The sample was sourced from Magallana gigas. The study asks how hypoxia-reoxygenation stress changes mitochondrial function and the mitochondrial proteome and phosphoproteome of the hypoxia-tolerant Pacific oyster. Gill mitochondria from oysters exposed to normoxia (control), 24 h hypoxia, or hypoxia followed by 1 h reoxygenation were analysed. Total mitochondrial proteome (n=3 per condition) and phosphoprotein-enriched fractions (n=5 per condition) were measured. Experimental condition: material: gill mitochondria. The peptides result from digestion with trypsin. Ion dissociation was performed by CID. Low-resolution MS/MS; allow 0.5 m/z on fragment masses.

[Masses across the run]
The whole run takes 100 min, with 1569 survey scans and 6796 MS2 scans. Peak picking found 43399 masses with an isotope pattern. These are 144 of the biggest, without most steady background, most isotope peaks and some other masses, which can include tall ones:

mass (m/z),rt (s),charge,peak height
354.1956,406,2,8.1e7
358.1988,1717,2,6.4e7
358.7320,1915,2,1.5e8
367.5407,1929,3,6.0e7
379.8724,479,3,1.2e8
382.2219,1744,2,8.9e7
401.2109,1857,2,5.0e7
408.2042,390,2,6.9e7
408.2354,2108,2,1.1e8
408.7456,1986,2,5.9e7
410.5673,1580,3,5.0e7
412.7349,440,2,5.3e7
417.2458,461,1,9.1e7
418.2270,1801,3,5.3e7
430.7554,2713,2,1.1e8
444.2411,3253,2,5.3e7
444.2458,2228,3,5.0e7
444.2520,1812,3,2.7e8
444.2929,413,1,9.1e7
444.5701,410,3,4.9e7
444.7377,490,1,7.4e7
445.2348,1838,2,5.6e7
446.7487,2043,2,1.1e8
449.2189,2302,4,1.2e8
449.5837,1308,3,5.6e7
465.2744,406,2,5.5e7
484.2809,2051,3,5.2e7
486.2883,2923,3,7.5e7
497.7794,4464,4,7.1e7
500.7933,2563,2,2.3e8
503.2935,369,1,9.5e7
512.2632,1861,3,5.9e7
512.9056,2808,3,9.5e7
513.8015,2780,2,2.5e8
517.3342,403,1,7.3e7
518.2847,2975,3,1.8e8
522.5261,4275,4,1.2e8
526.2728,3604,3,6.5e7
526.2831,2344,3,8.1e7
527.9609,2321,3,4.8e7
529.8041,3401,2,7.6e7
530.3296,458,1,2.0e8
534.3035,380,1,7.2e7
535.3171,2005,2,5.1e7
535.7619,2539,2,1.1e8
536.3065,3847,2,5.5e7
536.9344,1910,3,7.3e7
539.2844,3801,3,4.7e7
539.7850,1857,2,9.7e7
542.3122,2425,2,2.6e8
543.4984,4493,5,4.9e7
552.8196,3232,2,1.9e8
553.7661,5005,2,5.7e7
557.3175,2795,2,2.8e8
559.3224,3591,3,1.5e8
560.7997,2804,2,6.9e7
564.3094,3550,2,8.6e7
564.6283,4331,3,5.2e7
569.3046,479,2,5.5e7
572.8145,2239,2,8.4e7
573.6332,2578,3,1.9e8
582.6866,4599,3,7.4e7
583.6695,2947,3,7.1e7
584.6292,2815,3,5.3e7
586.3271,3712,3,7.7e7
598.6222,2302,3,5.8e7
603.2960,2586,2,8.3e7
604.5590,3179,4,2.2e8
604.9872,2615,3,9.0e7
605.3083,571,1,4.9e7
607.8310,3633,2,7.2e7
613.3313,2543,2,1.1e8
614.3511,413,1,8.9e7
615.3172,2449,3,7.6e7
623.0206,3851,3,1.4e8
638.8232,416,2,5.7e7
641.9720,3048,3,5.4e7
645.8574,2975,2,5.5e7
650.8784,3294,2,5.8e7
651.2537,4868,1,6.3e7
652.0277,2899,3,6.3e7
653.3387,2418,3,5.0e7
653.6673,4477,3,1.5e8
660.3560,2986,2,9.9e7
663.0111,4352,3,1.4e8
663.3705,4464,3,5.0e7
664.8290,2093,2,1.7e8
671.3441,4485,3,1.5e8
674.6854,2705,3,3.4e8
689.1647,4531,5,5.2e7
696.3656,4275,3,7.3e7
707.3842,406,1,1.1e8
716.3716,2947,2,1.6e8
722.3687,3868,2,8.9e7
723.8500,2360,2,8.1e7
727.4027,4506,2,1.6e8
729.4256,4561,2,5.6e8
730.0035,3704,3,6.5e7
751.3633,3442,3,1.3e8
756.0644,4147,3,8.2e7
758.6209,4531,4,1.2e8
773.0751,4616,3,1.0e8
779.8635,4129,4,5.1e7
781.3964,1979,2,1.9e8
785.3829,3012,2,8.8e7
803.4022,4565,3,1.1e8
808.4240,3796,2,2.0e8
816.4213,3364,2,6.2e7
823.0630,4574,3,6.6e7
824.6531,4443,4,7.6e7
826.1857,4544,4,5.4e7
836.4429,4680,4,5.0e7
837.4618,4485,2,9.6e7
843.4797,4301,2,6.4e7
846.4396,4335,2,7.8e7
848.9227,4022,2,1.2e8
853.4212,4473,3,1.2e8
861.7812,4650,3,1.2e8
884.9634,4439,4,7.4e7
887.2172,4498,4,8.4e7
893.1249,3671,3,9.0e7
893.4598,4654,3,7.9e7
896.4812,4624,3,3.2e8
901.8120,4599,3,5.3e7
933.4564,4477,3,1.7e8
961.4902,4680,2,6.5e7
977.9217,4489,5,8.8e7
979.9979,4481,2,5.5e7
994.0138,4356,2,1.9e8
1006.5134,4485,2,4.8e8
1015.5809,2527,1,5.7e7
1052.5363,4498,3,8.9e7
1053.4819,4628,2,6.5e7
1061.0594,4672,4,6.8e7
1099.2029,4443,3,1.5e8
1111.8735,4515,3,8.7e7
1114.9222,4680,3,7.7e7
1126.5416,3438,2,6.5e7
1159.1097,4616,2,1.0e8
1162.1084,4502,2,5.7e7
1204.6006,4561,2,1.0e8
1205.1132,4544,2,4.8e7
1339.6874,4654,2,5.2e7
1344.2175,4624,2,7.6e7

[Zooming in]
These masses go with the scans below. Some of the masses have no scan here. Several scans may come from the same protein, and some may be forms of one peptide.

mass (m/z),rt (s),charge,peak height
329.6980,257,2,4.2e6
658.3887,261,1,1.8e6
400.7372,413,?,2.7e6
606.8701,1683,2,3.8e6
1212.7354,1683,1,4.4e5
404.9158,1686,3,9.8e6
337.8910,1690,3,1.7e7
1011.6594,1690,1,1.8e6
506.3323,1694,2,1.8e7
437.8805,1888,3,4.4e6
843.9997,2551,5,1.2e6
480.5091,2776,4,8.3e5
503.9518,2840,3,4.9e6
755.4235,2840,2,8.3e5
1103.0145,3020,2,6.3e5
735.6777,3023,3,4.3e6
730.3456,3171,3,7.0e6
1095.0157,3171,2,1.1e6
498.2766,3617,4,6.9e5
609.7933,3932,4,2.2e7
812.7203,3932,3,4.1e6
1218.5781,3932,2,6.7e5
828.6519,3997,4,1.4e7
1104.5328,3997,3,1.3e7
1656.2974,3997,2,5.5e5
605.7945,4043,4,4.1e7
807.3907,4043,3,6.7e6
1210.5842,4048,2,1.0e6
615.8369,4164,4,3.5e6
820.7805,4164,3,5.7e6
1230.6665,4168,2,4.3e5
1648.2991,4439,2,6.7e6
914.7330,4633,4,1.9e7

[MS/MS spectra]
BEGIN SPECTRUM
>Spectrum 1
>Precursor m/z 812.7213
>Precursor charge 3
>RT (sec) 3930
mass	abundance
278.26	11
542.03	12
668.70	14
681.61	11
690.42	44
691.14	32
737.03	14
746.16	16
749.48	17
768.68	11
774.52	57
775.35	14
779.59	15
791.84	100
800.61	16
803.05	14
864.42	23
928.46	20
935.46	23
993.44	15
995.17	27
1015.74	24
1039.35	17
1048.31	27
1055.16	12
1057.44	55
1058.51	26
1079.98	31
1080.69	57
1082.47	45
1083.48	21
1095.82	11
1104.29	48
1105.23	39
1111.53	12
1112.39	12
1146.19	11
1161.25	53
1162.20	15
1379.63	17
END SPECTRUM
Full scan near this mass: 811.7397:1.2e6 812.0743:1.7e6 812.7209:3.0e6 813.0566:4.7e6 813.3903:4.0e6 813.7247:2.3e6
Candidate: M(+15.99)GDKGYFIEPTVFADVKDEMK [99%]
Ions assigned: 1057.44 b9, 1082.47 y9, 690.42 y12(2+), 1079.98 b19(2+), 995.17 y17(2+), 1058.51 b9 isotope, 1015.74 b18(2+), 935.46 y8, 864.42 y7, 1083.48 y9 isotope, 928.46 b8, 749.48 y6, 1379.63 y12, 278.26 y2

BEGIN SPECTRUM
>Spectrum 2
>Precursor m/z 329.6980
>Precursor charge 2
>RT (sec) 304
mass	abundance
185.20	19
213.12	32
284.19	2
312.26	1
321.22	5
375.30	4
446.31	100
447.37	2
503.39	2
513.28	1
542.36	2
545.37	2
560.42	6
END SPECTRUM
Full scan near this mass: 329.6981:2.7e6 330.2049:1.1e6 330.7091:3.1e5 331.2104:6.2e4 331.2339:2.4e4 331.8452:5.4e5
Candidate: LVAGGNK [98%]
Ions assigned: 446.31 y5, 213.12 b2, 185.20 a2, 375.30 y4, 447.37 y5 isotope, 545.37 y6, 284.19 b3

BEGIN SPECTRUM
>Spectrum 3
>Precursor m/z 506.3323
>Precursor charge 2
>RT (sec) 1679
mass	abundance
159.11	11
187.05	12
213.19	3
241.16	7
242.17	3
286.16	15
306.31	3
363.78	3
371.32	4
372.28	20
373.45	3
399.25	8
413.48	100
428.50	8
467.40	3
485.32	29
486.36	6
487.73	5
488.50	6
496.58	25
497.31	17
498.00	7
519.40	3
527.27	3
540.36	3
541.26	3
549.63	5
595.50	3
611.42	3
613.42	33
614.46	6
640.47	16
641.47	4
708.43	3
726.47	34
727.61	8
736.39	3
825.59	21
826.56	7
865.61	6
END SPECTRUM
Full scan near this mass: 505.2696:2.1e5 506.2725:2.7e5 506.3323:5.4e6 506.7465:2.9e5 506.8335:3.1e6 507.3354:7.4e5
Candidate: SVVIKIPQK [99%]
Ions assigned: 413.48 y7(2+), 726.47 y6, 613.42 y5, 485.32 y4, 825.59 y7, 372.28 y3, 497.31 parent-H2O(2+), 640.47 b6, 286.16 b3, 187.05 b2, 159.11 a2, 399.25 b4, 727.61 y6 isotope, 826.56 y7 isotope, 865.61 b8, 486.36 y4 isotope, 614.46 y5 isotope, 371.32 a4, 641.47 b6 isotope, 363.78 y6(2+), 595.50 y5-H2O, 527.27 b5, 467.40 y4-H2O, 373.45 y3 isotope

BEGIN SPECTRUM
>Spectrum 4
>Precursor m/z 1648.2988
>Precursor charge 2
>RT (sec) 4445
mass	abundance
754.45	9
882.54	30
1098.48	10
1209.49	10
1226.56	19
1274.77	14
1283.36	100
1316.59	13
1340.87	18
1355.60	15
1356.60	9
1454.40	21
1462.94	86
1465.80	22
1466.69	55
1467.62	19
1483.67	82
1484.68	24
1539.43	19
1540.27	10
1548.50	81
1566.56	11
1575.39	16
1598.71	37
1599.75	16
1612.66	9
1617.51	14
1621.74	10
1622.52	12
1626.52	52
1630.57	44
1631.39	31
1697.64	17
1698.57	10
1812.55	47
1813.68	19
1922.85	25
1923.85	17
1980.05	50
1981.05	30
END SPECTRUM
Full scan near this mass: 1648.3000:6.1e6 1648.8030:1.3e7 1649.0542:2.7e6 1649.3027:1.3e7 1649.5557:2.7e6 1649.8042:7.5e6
Candidate: TVGNPFDLTNEQGPQVDQEQTDKIMSYIK [99%]
Ions assigned: 1283.36 y22(2+), 1462.94 y25(2+), 1483.67 y12, 1548.50 y27(2+), 1466.69 y12-NH3, 1980.05 y17, 1812.55 b17, 1598.71 y13 or b15, 882.54 y7, 1981.05 y17 isotope, 1922.85 y16, 1484.68 y12 isotope, 1465.80 y12-H2O, 1467.62 y12-NH3 isotope, 1539.43 y27-H2O(2+), 1226.56 y10, 1813.68 b17 isotope, 1340.87 y23(2+), 1697.64 y14 or b16, 1575.39 b28(2+), 1355.60 y11 or b13-H2O, 1316.59 b12, 1098.48 y9, 1209.49 y10-NH3, 754.45 y6

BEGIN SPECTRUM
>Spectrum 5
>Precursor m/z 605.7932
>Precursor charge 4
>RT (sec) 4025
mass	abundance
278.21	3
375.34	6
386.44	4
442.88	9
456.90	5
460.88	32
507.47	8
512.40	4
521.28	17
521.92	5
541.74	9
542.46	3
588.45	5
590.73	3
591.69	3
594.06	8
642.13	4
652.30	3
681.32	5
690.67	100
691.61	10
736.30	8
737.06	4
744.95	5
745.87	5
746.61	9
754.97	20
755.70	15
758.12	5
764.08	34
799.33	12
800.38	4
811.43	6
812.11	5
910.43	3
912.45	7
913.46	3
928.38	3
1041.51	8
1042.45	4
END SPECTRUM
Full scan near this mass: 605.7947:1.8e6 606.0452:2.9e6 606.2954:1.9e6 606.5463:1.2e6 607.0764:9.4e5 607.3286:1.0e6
Relative to scan 1, this peptide measures about 16.00 Da lighter. Shared peaks include scan 1's y2 and y12(2+). Shifted by that mass: scan 1's b8 to 912.45, b9 to 1041.51.
Candidate: MGDKGYFIEPTVFADVKDEMK [99%]
Ions assigned: 690.67 y12(2+), 764.08 y20(3+), 460.88 y12(3+), 754.97 y13(2+), 521.28 b9(2+), 799.33 b7, 541.74 y9(2+) or y14(3+), 1041.51 b9, 912.45 b8, 811.43 y14(2+), 375.34 y6(2+), 745.87 y13-H2O(2+), 456.90 b8(2+), 642.13 y11(2+), 800.38 b7 isotope, 1042.45 b9 isotope, 278.21 y2, 913.46 b8 isotope, 652.30 b6

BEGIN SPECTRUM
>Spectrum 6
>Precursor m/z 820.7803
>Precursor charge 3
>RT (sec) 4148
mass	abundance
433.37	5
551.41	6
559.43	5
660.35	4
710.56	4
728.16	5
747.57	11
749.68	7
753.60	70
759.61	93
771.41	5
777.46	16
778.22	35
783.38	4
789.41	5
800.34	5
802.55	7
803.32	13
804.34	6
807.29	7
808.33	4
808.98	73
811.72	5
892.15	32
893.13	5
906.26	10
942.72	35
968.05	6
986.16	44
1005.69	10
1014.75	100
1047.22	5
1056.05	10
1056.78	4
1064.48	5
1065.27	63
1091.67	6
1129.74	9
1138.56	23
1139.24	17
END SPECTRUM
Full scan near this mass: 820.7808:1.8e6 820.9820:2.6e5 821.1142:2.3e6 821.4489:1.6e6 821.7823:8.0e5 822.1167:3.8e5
Candidate: LAFTGSTEVGQIVAQAAAQSNLKR [90%]
Ions assigned: 1014.75 y20(2+), 759.61 y22(3+), 1065.27 y21(2+), 986.16 y19(2+), 778.22 y15(2+), 942.72 y18(2+), 892.15 y17(2+), 1138.56 y22(2+), 906.26 b9, 1005.69 y20-H2O(2+), 1056.05 y21-H2O(2+), 1129.74 y22-H2O(2+), 749.68 y14(2+), 807.29 b8, 433.37 b4, 789.41 b8-H2O, 660.35 b7-H2O, 808.33 b8 isotope

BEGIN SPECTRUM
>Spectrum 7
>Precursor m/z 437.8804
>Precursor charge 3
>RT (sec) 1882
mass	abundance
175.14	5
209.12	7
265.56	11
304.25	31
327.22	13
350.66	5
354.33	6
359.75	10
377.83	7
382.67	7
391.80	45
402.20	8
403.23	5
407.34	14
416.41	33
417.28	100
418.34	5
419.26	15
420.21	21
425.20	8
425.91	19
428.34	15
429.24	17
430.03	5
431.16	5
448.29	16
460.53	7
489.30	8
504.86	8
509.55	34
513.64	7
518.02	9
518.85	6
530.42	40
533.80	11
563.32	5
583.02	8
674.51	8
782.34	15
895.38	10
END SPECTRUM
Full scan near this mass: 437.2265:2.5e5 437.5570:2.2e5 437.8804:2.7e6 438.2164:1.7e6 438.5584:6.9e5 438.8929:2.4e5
Candidate: FKDM(+15.99)DELIER [99%]
Ions assigned: 417.28 y3, 391.80 b6(2+), 530.42 y4, 304.25 y2, 448.29 b7(2+), 782.34 b6, 327.22 b5(2+), 895.38 b7, 504.86 b8(2+), 583.02 y9(2+), 382.67 b6-H2O(2+), 209.12 y3(2+), 418.34 y3 isotope, 175.14 y1

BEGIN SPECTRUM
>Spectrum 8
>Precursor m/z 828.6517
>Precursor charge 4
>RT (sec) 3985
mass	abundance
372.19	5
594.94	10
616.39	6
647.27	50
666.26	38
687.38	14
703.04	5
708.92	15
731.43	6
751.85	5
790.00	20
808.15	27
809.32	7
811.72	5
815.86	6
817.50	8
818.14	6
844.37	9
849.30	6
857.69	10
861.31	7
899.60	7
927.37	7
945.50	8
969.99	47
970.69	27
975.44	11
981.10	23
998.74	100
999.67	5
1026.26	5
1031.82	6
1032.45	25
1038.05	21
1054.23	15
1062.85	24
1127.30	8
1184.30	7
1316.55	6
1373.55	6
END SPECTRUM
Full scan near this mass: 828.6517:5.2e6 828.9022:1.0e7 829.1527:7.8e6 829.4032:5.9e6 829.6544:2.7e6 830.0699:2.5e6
Candidate: TVGNPFDLTNEQGPQVDQEQTDKIM(+15.99)SYIK [90%]
Ions assigned: 998.74 y17(2+), 647.27 y16(3+), 969.99 y16(2+), 666.26 y17(3+), 808.15 y13(2+), 1062.85 y18(2+), 981.10 y25(3+), 1038.05 y27(3+), 790.00 y20(3+), 708.92 y18(3+), 687.38 b13(2+), 594.94 b11(2+), 857.69 y14(2+), 844.37 b8, 1127.30 y19(2+), 817.50 y21-H2O(3+), 945.50 b9, 927.37 b9-H2O, 1184.30 y20(2+), 899.60 y23(3+), 861.31 y22(3+), 1373.55 b13, 1316.55 b12, 616.39 b6, 731.43 b7, 751.85 y19(3+), 372.19 b4

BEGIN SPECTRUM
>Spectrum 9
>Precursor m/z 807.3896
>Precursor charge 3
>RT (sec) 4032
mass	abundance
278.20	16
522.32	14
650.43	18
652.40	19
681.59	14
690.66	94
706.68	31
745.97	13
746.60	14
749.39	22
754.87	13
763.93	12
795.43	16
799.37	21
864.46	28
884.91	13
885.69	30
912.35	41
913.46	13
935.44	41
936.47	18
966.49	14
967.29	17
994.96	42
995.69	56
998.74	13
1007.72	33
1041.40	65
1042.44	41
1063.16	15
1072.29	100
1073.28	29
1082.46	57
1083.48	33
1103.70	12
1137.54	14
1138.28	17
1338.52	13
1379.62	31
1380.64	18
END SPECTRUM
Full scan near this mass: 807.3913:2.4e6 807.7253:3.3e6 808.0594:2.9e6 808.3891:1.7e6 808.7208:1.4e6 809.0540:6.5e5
Same neutral mass as scan 5, in a different charge state and at about the same time. The peaks in common include scan 5's b6, b7, b8, b9, y2, y12(2+), y13(2+) and y20(3+).
Candidate: MGDKGYFIEPTVFADVKDEMK [99%]
Ions assigned: 1072.29 b19(2+), 690.66 y12(2+), 1041.40 b9, 1082.46 y9, 994.96 y17(2+), 912.35 b8, 1042.44 b9 isotope, 935.44 y8, 1007.72 b18(2+), 1083.48 y9 isotope, 706.68 y18(3+), 1379.62 y12, 864.46 y7, 749.39 y6, 799.37 b7, 652.40 b6, 936.47 y8 isotope, 650.43 y5, 1380.64 y12 isotope, 278.20 y2, 1063.16 b19-H2O(2+), 966.49 y16(2+), 522.32 y4, 1137.54 b20(2+), 681.59 y12-H2O(2+), 745.97 y13-H2O(2+), 884.91 y15(2+), 998.74 b18-H2O(2+), 913.46 b8 isotope, 1338.52 b12, 754.87 y13(2+), 763.93 y20(3+)

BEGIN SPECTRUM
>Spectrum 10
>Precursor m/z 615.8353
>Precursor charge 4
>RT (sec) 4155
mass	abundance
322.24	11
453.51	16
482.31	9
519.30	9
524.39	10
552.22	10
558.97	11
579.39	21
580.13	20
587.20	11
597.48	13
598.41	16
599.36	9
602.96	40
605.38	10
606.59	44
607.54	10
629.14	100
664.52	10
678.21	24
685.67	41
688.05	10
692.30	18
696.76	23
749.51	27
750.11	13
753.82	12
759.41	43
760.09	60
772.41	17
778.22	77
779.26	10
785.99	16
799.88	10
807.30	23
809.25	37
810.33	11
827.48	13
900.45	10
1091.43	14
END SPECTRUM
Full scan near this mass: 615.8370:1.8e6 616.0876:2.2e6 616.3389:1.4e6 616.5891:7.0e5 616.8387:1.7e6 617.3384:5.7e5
Same neutral mass as scan 6, in a different charge state and at about the same time. Recurring here: scan 6's b8, y14(2+), y15(2+) and y22(3+).
Candidate: LAFTGSTEVGQIVAQAAAQSNLKR [90%]
Ions assigned: 629.14 y12(2+), 778.22 y15(2+), 759.41 y22(3+), 685.67 y13(2+), 602.96 b12(2+), 749.51 y14(2+), 678.21 b7, 807.30 b8, 579.39 y11(2+), 1091.43 b11, 827.48 y16(2+), 688.05 b14(2+), 552.22 y16(3+)

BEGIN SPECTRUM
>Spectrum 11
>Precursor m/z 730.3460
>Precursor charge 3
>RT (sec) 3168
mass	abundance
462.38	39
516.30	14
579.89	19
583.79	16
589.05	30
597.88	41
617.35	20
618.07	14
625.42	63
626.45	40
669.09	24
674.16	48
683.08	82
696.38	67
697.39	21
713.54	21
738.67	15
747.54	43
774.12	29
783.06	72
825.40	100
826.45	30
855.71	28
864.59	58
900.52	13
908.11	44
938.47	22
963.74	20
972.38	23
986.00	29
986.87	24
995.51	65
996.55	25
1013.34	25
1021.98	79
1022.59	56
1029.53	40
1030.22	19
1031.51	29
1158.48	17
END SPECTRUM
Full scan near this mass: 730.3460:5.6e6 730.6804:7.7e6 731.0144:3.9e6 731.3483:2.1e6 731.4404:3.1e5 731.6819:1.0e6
Candidate: MSGNGRELGEYGLEAYSEVK [99%]
Ions assigned: 825.40 y7, 683.08 b13(2+), 1021.98 b19(2+), 783.06 b15(2+), 696.38 y6, 995.51 y9, 625.42 y5, 864.59 b16(2+), 908.11 b17(2+), 747.54 b14(2+), 597.88 b11(2+), 1029.53 y19(2+), 462.38 y4, 826.45 y7 isotope, 774.12 b15-H2O(2+), 1031.51 b10, 986.00 y18(2+), 996.55 y9 isotope, 972.38 b18(2+), 938.47 y8, 697.39 y6 isotope, 617.35 b12-H2O(2+), 579.89 y10(2+), 1158.48 y10, 516.30 b10(2+), 900.52 y16(2+)

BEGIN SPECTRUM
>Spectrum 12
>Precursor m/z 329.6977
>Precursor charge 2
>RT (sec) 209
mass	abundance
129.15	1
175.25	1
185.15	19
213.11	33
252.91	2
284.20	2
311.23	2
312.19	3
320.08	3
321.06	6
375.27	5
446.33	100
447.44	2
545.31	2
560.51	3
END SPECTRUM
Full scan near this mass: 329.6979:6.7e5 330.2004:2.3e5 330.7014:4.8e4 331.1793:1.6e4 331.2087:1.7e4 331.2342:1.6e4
Same precursor as scan 2, but 2 min earlier. Shared peaks include that scan's b2, b3, y4 and y5.
Candidate: LVAGGNK [98%]
Ions assigned: 446.33 y5, 213.11 b2, 185.15 a2, 375.27 y4, 447.44 y5 isotope, 284.20 b3

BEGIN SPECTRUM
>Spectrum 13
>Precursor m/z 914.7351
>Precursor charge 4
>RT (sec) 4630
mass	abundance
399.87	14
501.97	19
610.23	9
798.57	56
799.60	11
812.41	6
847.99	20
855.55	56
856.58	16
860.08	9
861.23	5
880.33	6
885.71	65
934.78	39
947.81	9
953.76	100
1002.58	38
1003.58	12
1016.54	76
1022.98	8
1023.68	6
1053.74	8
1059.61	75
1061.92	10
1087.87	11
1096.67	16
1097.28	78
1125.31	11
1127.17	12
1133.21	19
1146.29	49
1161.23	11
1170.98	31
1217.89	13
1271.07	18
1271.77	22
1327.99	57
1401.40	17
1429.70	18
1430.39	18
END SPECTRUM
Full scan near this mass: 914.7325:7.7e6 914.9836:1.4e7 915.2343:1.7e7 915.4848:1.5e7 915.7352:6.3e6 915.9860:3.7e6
Candidate: GYFIEPTVFADVKDEMKIAQEEIFGPVQTILK [90%]
Ions assigned: 953.76 b25(3+), 1097.28 y29(3+), 1016.54 y27(3+), 1059.61 y28(3+), 885.71 b23(3+), 1327.99 b23(2+), 855.55 y8, 798.57 y7, 1146.29 y30(3+), 934.78 b24(3+), 1002.58 y9, 1170.98 b31(3+), 847.99 b22(3+), 501.97 y9(2+), 1133.21 b20-H2O(2+) or b30(3+), 1271.07 b22(2+), 1429.70 b25(2+), 1401.40 b24(2+), 399.87 y7(2+), 1003.58 y9 isotope, 799.60 y7 isotope, 1061.92 b28(3+), 610.23 b5

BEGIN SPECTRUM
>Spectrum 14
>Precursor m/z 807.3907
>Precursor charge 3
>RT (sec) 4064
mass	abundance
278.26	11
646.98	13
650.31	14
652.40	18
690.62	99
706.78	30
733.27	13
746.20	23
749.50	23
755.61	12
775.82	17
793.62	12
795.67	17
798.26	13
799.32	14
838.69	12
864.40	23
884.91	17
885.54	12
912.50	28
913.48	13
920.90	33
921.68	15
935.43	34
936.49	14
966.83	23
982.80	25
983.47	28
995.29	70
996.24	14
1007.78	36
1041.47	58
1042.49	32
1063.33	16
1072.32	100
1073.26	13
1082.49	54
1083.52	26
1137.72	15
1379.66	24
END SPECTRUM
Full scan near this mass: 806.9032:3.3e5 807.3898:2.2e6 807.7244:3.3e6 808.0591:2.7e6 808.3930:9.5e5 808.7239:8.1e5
Same precursor as scan 9. Recurring here: scan 9's y8, y9, y12, y12(2+), y15(2+), y16(2+), y17(2+) and y18(3+).
Candidate: MGDKGYFIEPTVFADVKDEMK [99%]
Ions assigned: 1072.32 b19(2+), 690.62 y12(2+), 995.29 y17(2+), 1041.47 b9, 1082.49 y9, 1007.78 b18(2+), 935.43 y8, 1042.49 b9 isotope, 706.78 y18(3+), 912.50 b8, 1083.52 y9 isotope, 1379.66 y12, 864.40 y7, 966.83 y16(2+), 749.50 y6, 652.40 b6, 884.91 y15(2+), 1137.72 b20(2+), 936.49 y8 isotope, 799.32 b7, 650.31 y5, 913.48 b8 isotope, 278.26 y2

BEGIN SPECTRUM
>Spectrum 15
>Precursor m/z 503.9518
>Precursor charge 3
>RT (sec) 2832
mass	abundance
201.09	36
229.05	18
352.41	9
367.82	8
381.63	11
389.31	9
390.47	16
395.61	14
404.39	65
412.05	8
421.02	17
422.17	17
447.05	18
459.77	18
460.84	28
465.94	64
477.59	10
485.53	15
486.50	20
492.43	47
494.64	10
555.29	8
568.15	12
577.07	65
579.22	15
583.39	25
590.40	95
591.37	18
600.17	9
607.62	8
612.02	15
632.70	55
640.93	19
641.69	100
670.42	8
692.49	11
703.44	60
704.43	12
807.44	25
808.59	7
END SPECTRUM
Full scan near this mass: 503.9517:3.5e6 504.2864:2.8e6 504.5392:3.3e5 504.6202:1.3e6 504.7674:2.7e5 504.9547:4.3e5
Candidate: DLEKALHLSNTLR [99%]
Ions assigned: 641.69 y11(2+), 590.40 y5, 577.07 y10(2+), 404.39 b7(2+), 465.94 y12(3+), 703.44 y6, 201.09 a2, 460.84 b8(2+), 807.44 b7, 591.37 y5 isotope, 229.05 b2, 421.02 y7(2+), 612.02 b11(2+), 704.43 y6 isotope, 477.59 y8(2+), 352.41 y6(2+), 389.31 y3, 670.42 b6, 412.05 y7-H2O(2+), 808.59 b7 isotope

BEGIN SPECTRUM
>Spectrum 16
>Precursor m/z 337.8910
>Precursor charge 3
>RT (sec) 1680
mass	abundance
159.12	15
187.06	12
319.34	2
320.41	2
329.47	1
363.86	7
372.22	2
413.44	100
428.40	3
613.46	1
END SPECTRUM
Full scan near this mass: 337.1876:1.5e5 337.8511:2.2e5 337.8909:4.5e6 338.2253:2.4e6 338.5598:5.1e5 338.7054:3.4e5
The same neutral mass as scan 3, at another charge and at about the same time. The peaks in common include scan 3's b2, y3, y5, y6(2+) and y7(2+).
Candidate: SVVIKIPQK [99%]
Ions assigned: 413.44 y7(2+), 159.12 a2, 187.06 b2, 363.86 y6(2+), 372.22 y3, 613.46 y5

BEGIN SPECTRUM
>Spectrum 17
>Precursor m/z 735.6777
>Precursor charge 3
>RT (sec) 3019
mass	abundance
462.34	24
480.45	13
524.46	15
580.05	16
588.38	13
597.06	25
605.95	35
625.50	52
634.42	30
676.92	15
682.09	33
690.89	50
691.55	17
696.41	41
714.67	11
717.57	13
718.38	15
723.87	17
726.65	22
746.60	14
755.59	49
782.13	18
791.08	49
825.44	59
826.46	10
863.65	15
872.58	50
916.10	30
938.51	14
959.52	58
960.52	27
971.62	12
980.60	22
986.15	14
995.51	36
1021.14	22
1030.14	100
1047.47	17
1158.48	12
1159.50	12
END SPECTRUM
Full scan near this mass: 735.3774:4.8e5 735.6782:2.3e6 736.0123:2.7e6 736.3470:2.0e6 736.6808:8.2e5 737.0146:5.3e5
Against scan 11, the neutral mass is about 16.00 Da heavier. Recurring here: that scan's y4, y6, y7, y8, y9, y10, y10(2+) and y18(2+). Shifted by that mass, divided by the ion's charge: scan 11's b10 to 1047.47, b10(2+) to 524.46, b11(2+) to 605.95, b13(2+) to 690.89, b14(2+) to 755.59.
Candidate: M(+15.99)SGNGRELGEYGLEAYSEVK [99%]
Ions assigned: 1030.14 b19(2+), 825.44 y7, 625.50 y5 or b12-H2O(2+), 690.89 b13(2+), 872.58 b16(2+), 755.59 b14(2+), 791.08 b15(2+), 696.41 y6, 995.51 y9, 605.95 b11(2+), 682.09 b13-H2O(2+), 916.10 b17(2+), 634.42 b12(2+), 462.34 y4, 980.60 b18(2+), 782.13 b15-H2O(2+), 1047.47 b10, 580.05 y10(2+), 524.46 b10(2+), 938.51 y8, 986.15 y18(2+), 746.60 b14-H2O(2+), 971.62 b18-H2O(2+), 1158.48 y10, 826.46 y7 isotope

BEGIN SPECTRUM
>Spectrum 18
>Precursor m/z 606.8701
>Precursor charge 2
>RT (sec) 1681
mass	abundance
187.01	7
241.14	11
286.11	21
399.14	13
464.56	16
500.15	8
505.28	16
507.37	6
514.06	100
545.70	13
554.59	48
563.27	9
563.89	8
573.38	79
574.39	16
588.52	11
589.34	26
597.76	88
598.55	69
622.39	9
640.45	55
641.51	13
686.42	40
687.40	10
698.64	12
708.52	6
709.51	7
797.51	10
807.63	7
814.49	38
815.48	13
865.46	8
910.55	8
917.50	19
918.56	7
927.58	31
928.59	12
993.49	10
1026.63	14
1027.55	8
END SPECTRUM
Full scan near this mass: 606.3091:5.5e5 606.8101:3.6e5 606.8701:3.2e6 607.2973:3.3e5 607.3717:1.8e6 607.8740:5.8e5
Compared with scan 16, this peptide measures about 201.07 Da heavier. The peaks in common include that scan's b2. Moved by the same mass, divided by the ion's charge: scan 16's y3 to 573.38 (y5 here), y5 to 814.49 (y7 here), y6(2+) to 464.56 (y8(2+) here), y7(2+) to 514.06 (y9(2+) here).
Candidate: SVVIKIPQKNS [99%]
Ions assigned: 514.06 y9(2+), 597.76 parent-H2O(2+), 573.38 y5, 640.45 b6, 554.59 b10(2+) or y10-H2O(2+), 686.42 y6, 814.49 y7, 927.58 y8, 286.11 b3, 464.56 y8(2+), 574.39 y5 isotope, 1026.63 y9, 641.51 b6 isotope, 815.48 y7 isotope, 399.14 b4, 928.59 y8 isotope, 797.51 y7-NH3, 687.40 y6 isotope, 563.27 y10(2+), 622.39 b6-H2O, 1027.55 y9 isotope, 865.46 b8, 910.55 y8-NH3, 187.01 b2, 709.51 a7

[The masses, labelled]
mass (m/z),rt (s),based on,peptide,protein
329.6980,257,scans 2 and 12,LVAGGNK,aldehyde dehydrogenase (NAD(+)) (K1QNT7)
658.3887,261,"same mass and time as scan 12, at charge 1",LVAGGNK,aldehyde dehydrogenase (NAD(+)) (K1QNT7)
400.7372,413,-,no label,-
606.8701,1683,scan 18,SVVIKIPQKNS,aldehyde dehydrogenase (NAD(+)) (K1QNT7)
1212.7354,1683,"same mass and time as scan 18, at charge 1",SVVIKIPQKNS,aldehyde dehydrogenase (NAD(+)) (K1QNT7)
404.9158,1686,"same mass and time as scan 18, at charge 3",SVVIKIPQKNS,aldehyde dehydrogenase (NAD(+)) (K1QNT7)
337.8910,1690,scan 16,SVVIKIPQK,aldehyde dehydrogenase (NAD(+)) (K1QNT7)
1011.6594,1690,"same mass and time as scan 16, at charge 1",SVVIKIPQK,aldehyde dehydrogenase (NAD(+)) (K1QNT7)
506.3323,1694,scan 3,SVVIKIPQK,aldehyde dehydrogenase (NAD(+)) (K1QNT7)
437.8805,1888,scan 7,FKDM(+15.99)DELIER,aldehyde dehydrogenase (NAD(+)) (K1QNT7)
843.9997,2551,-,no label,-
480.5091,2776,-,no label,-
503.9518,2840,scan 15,DLEKALHLSNTLR,aldehyde dehydrogenase (NAD(+)) (K1QNT7)
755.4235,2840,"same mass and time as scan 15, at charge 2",DLEKALHLSNTLR,aldehyde dehydrogenase (NAD(+)) (K1QNT7)
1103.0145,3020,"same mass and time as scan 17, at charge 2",M(+15.99)SGNGRELGEYGLEAYSEVK,aldehyde dehydrogenase (NAD(+)) (K1QNT7)
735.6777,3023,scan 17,M(+15.99)SGNGRELGEYGLEAYSEVK,aldehyde dehydrogenase (NAD(+)) (K1QNT7)
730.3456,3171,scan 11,MSGNGRELGEYGLEAYSEVK,aldehyde dehydrogenase (NAD(+)) (K1QNT7)
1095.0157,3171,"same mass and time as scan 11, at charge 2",MSGNGRELGEYGLEAYSEVK,aldehyde dehydrogenase (NAD(+)) (K1QNT7)
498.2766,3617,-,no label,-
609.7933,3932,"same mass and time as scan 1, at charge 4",M(+15.99)GDKGYFIEPTVFADVKDEMK,aldehyde dehydrogenase (NAD(+)) (K1QNT7)
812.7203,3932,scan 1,M(+15.99)GDKGYFIEPTVFADVKDEMK,aldehyde dehydrogenase (NAD(+)) (K1QNT7)
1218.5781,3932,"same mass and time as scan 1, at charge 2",M(+15.99)GDKGYFIEPTVFADVKDEMK,aldehyde dehydrogenase (NAD(+)) (K1QNT7)
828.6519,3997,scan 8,TVGNPFDLTNEQGPQVDQEQTDKIM(+15.99)SYIK,aldehyde dehydrogenase (NAD(+)) (K1QNT7)
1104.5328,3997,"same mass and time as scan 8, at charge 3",TVGNPFDLTNEQGPQVDQEQTDKIM(+15.99)SYIK,aldehyde dehydrogenase (NAD(+)) (K1QNT7)
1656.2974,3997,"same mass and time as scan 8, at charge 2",TVGNPFDLTNEQGPQVDQEQTDKIM(+15.99)SYIK,aldehyde dehydrogenase (NAD(+)) (K1QNT7)
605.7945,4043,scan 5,MGDKGYFIEPTVFADVKDEMK,aldehyde dehydrogenase (NAD(+)) (K1QNT7)
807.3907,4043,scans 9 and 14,MGDKGYFIEPTVFADVKDEMK,aldehyde dehydrogenase (NAD(+)) (K1QNT7)
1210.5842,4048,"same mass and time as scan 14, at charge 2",MGDKGYFIEPTVFADVKDEMK,aldehyde dehydrogenase (NAD(+)) (K1QNT7)
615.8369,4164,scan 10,LAFTGSTEVGQIVAQAAAQSNLKR,aldehyde dehydrogenase (NAD(+)) (K1QNT7)
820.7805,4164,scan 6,LAFTGSTEVGQIVAQAAAQSNLKR,aldehyde dehydrogenase (NAD(+)) (K1QNT7)
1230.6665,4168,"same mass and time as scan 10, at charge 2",LAFTGSTEVGQIVAQAAAQSNLKR,aldehyde dehydrogenase (NAD(+)) (K1QNT7)
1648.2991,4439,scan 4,TVGNPFDLTNEQGPQVDQEQTDKIMSYIK,aldehyde dehydrogenase (NAD(+)) (K1QNT7)
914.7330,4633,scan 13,GYFIEPTVFADVKDEMKIAQEEIFGPVQTILK,aldehyde dehydrogenase (NAD(+)) (K1QNT7)

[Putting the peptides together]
- Scans 1, 2, 3, 4, 5, 6, 7, 8, 9, 10, 11, 12, 13, 14, 15, 16, 17 and 18: 10 peptides of aldehyde dehydrogenase (NAD(+)) (CGI_10012671, K1QNT7, Magallana gigas). These scans cover residues 260-283, 349-377, 386-438, 454-466 and 489-519 of its 519 residues.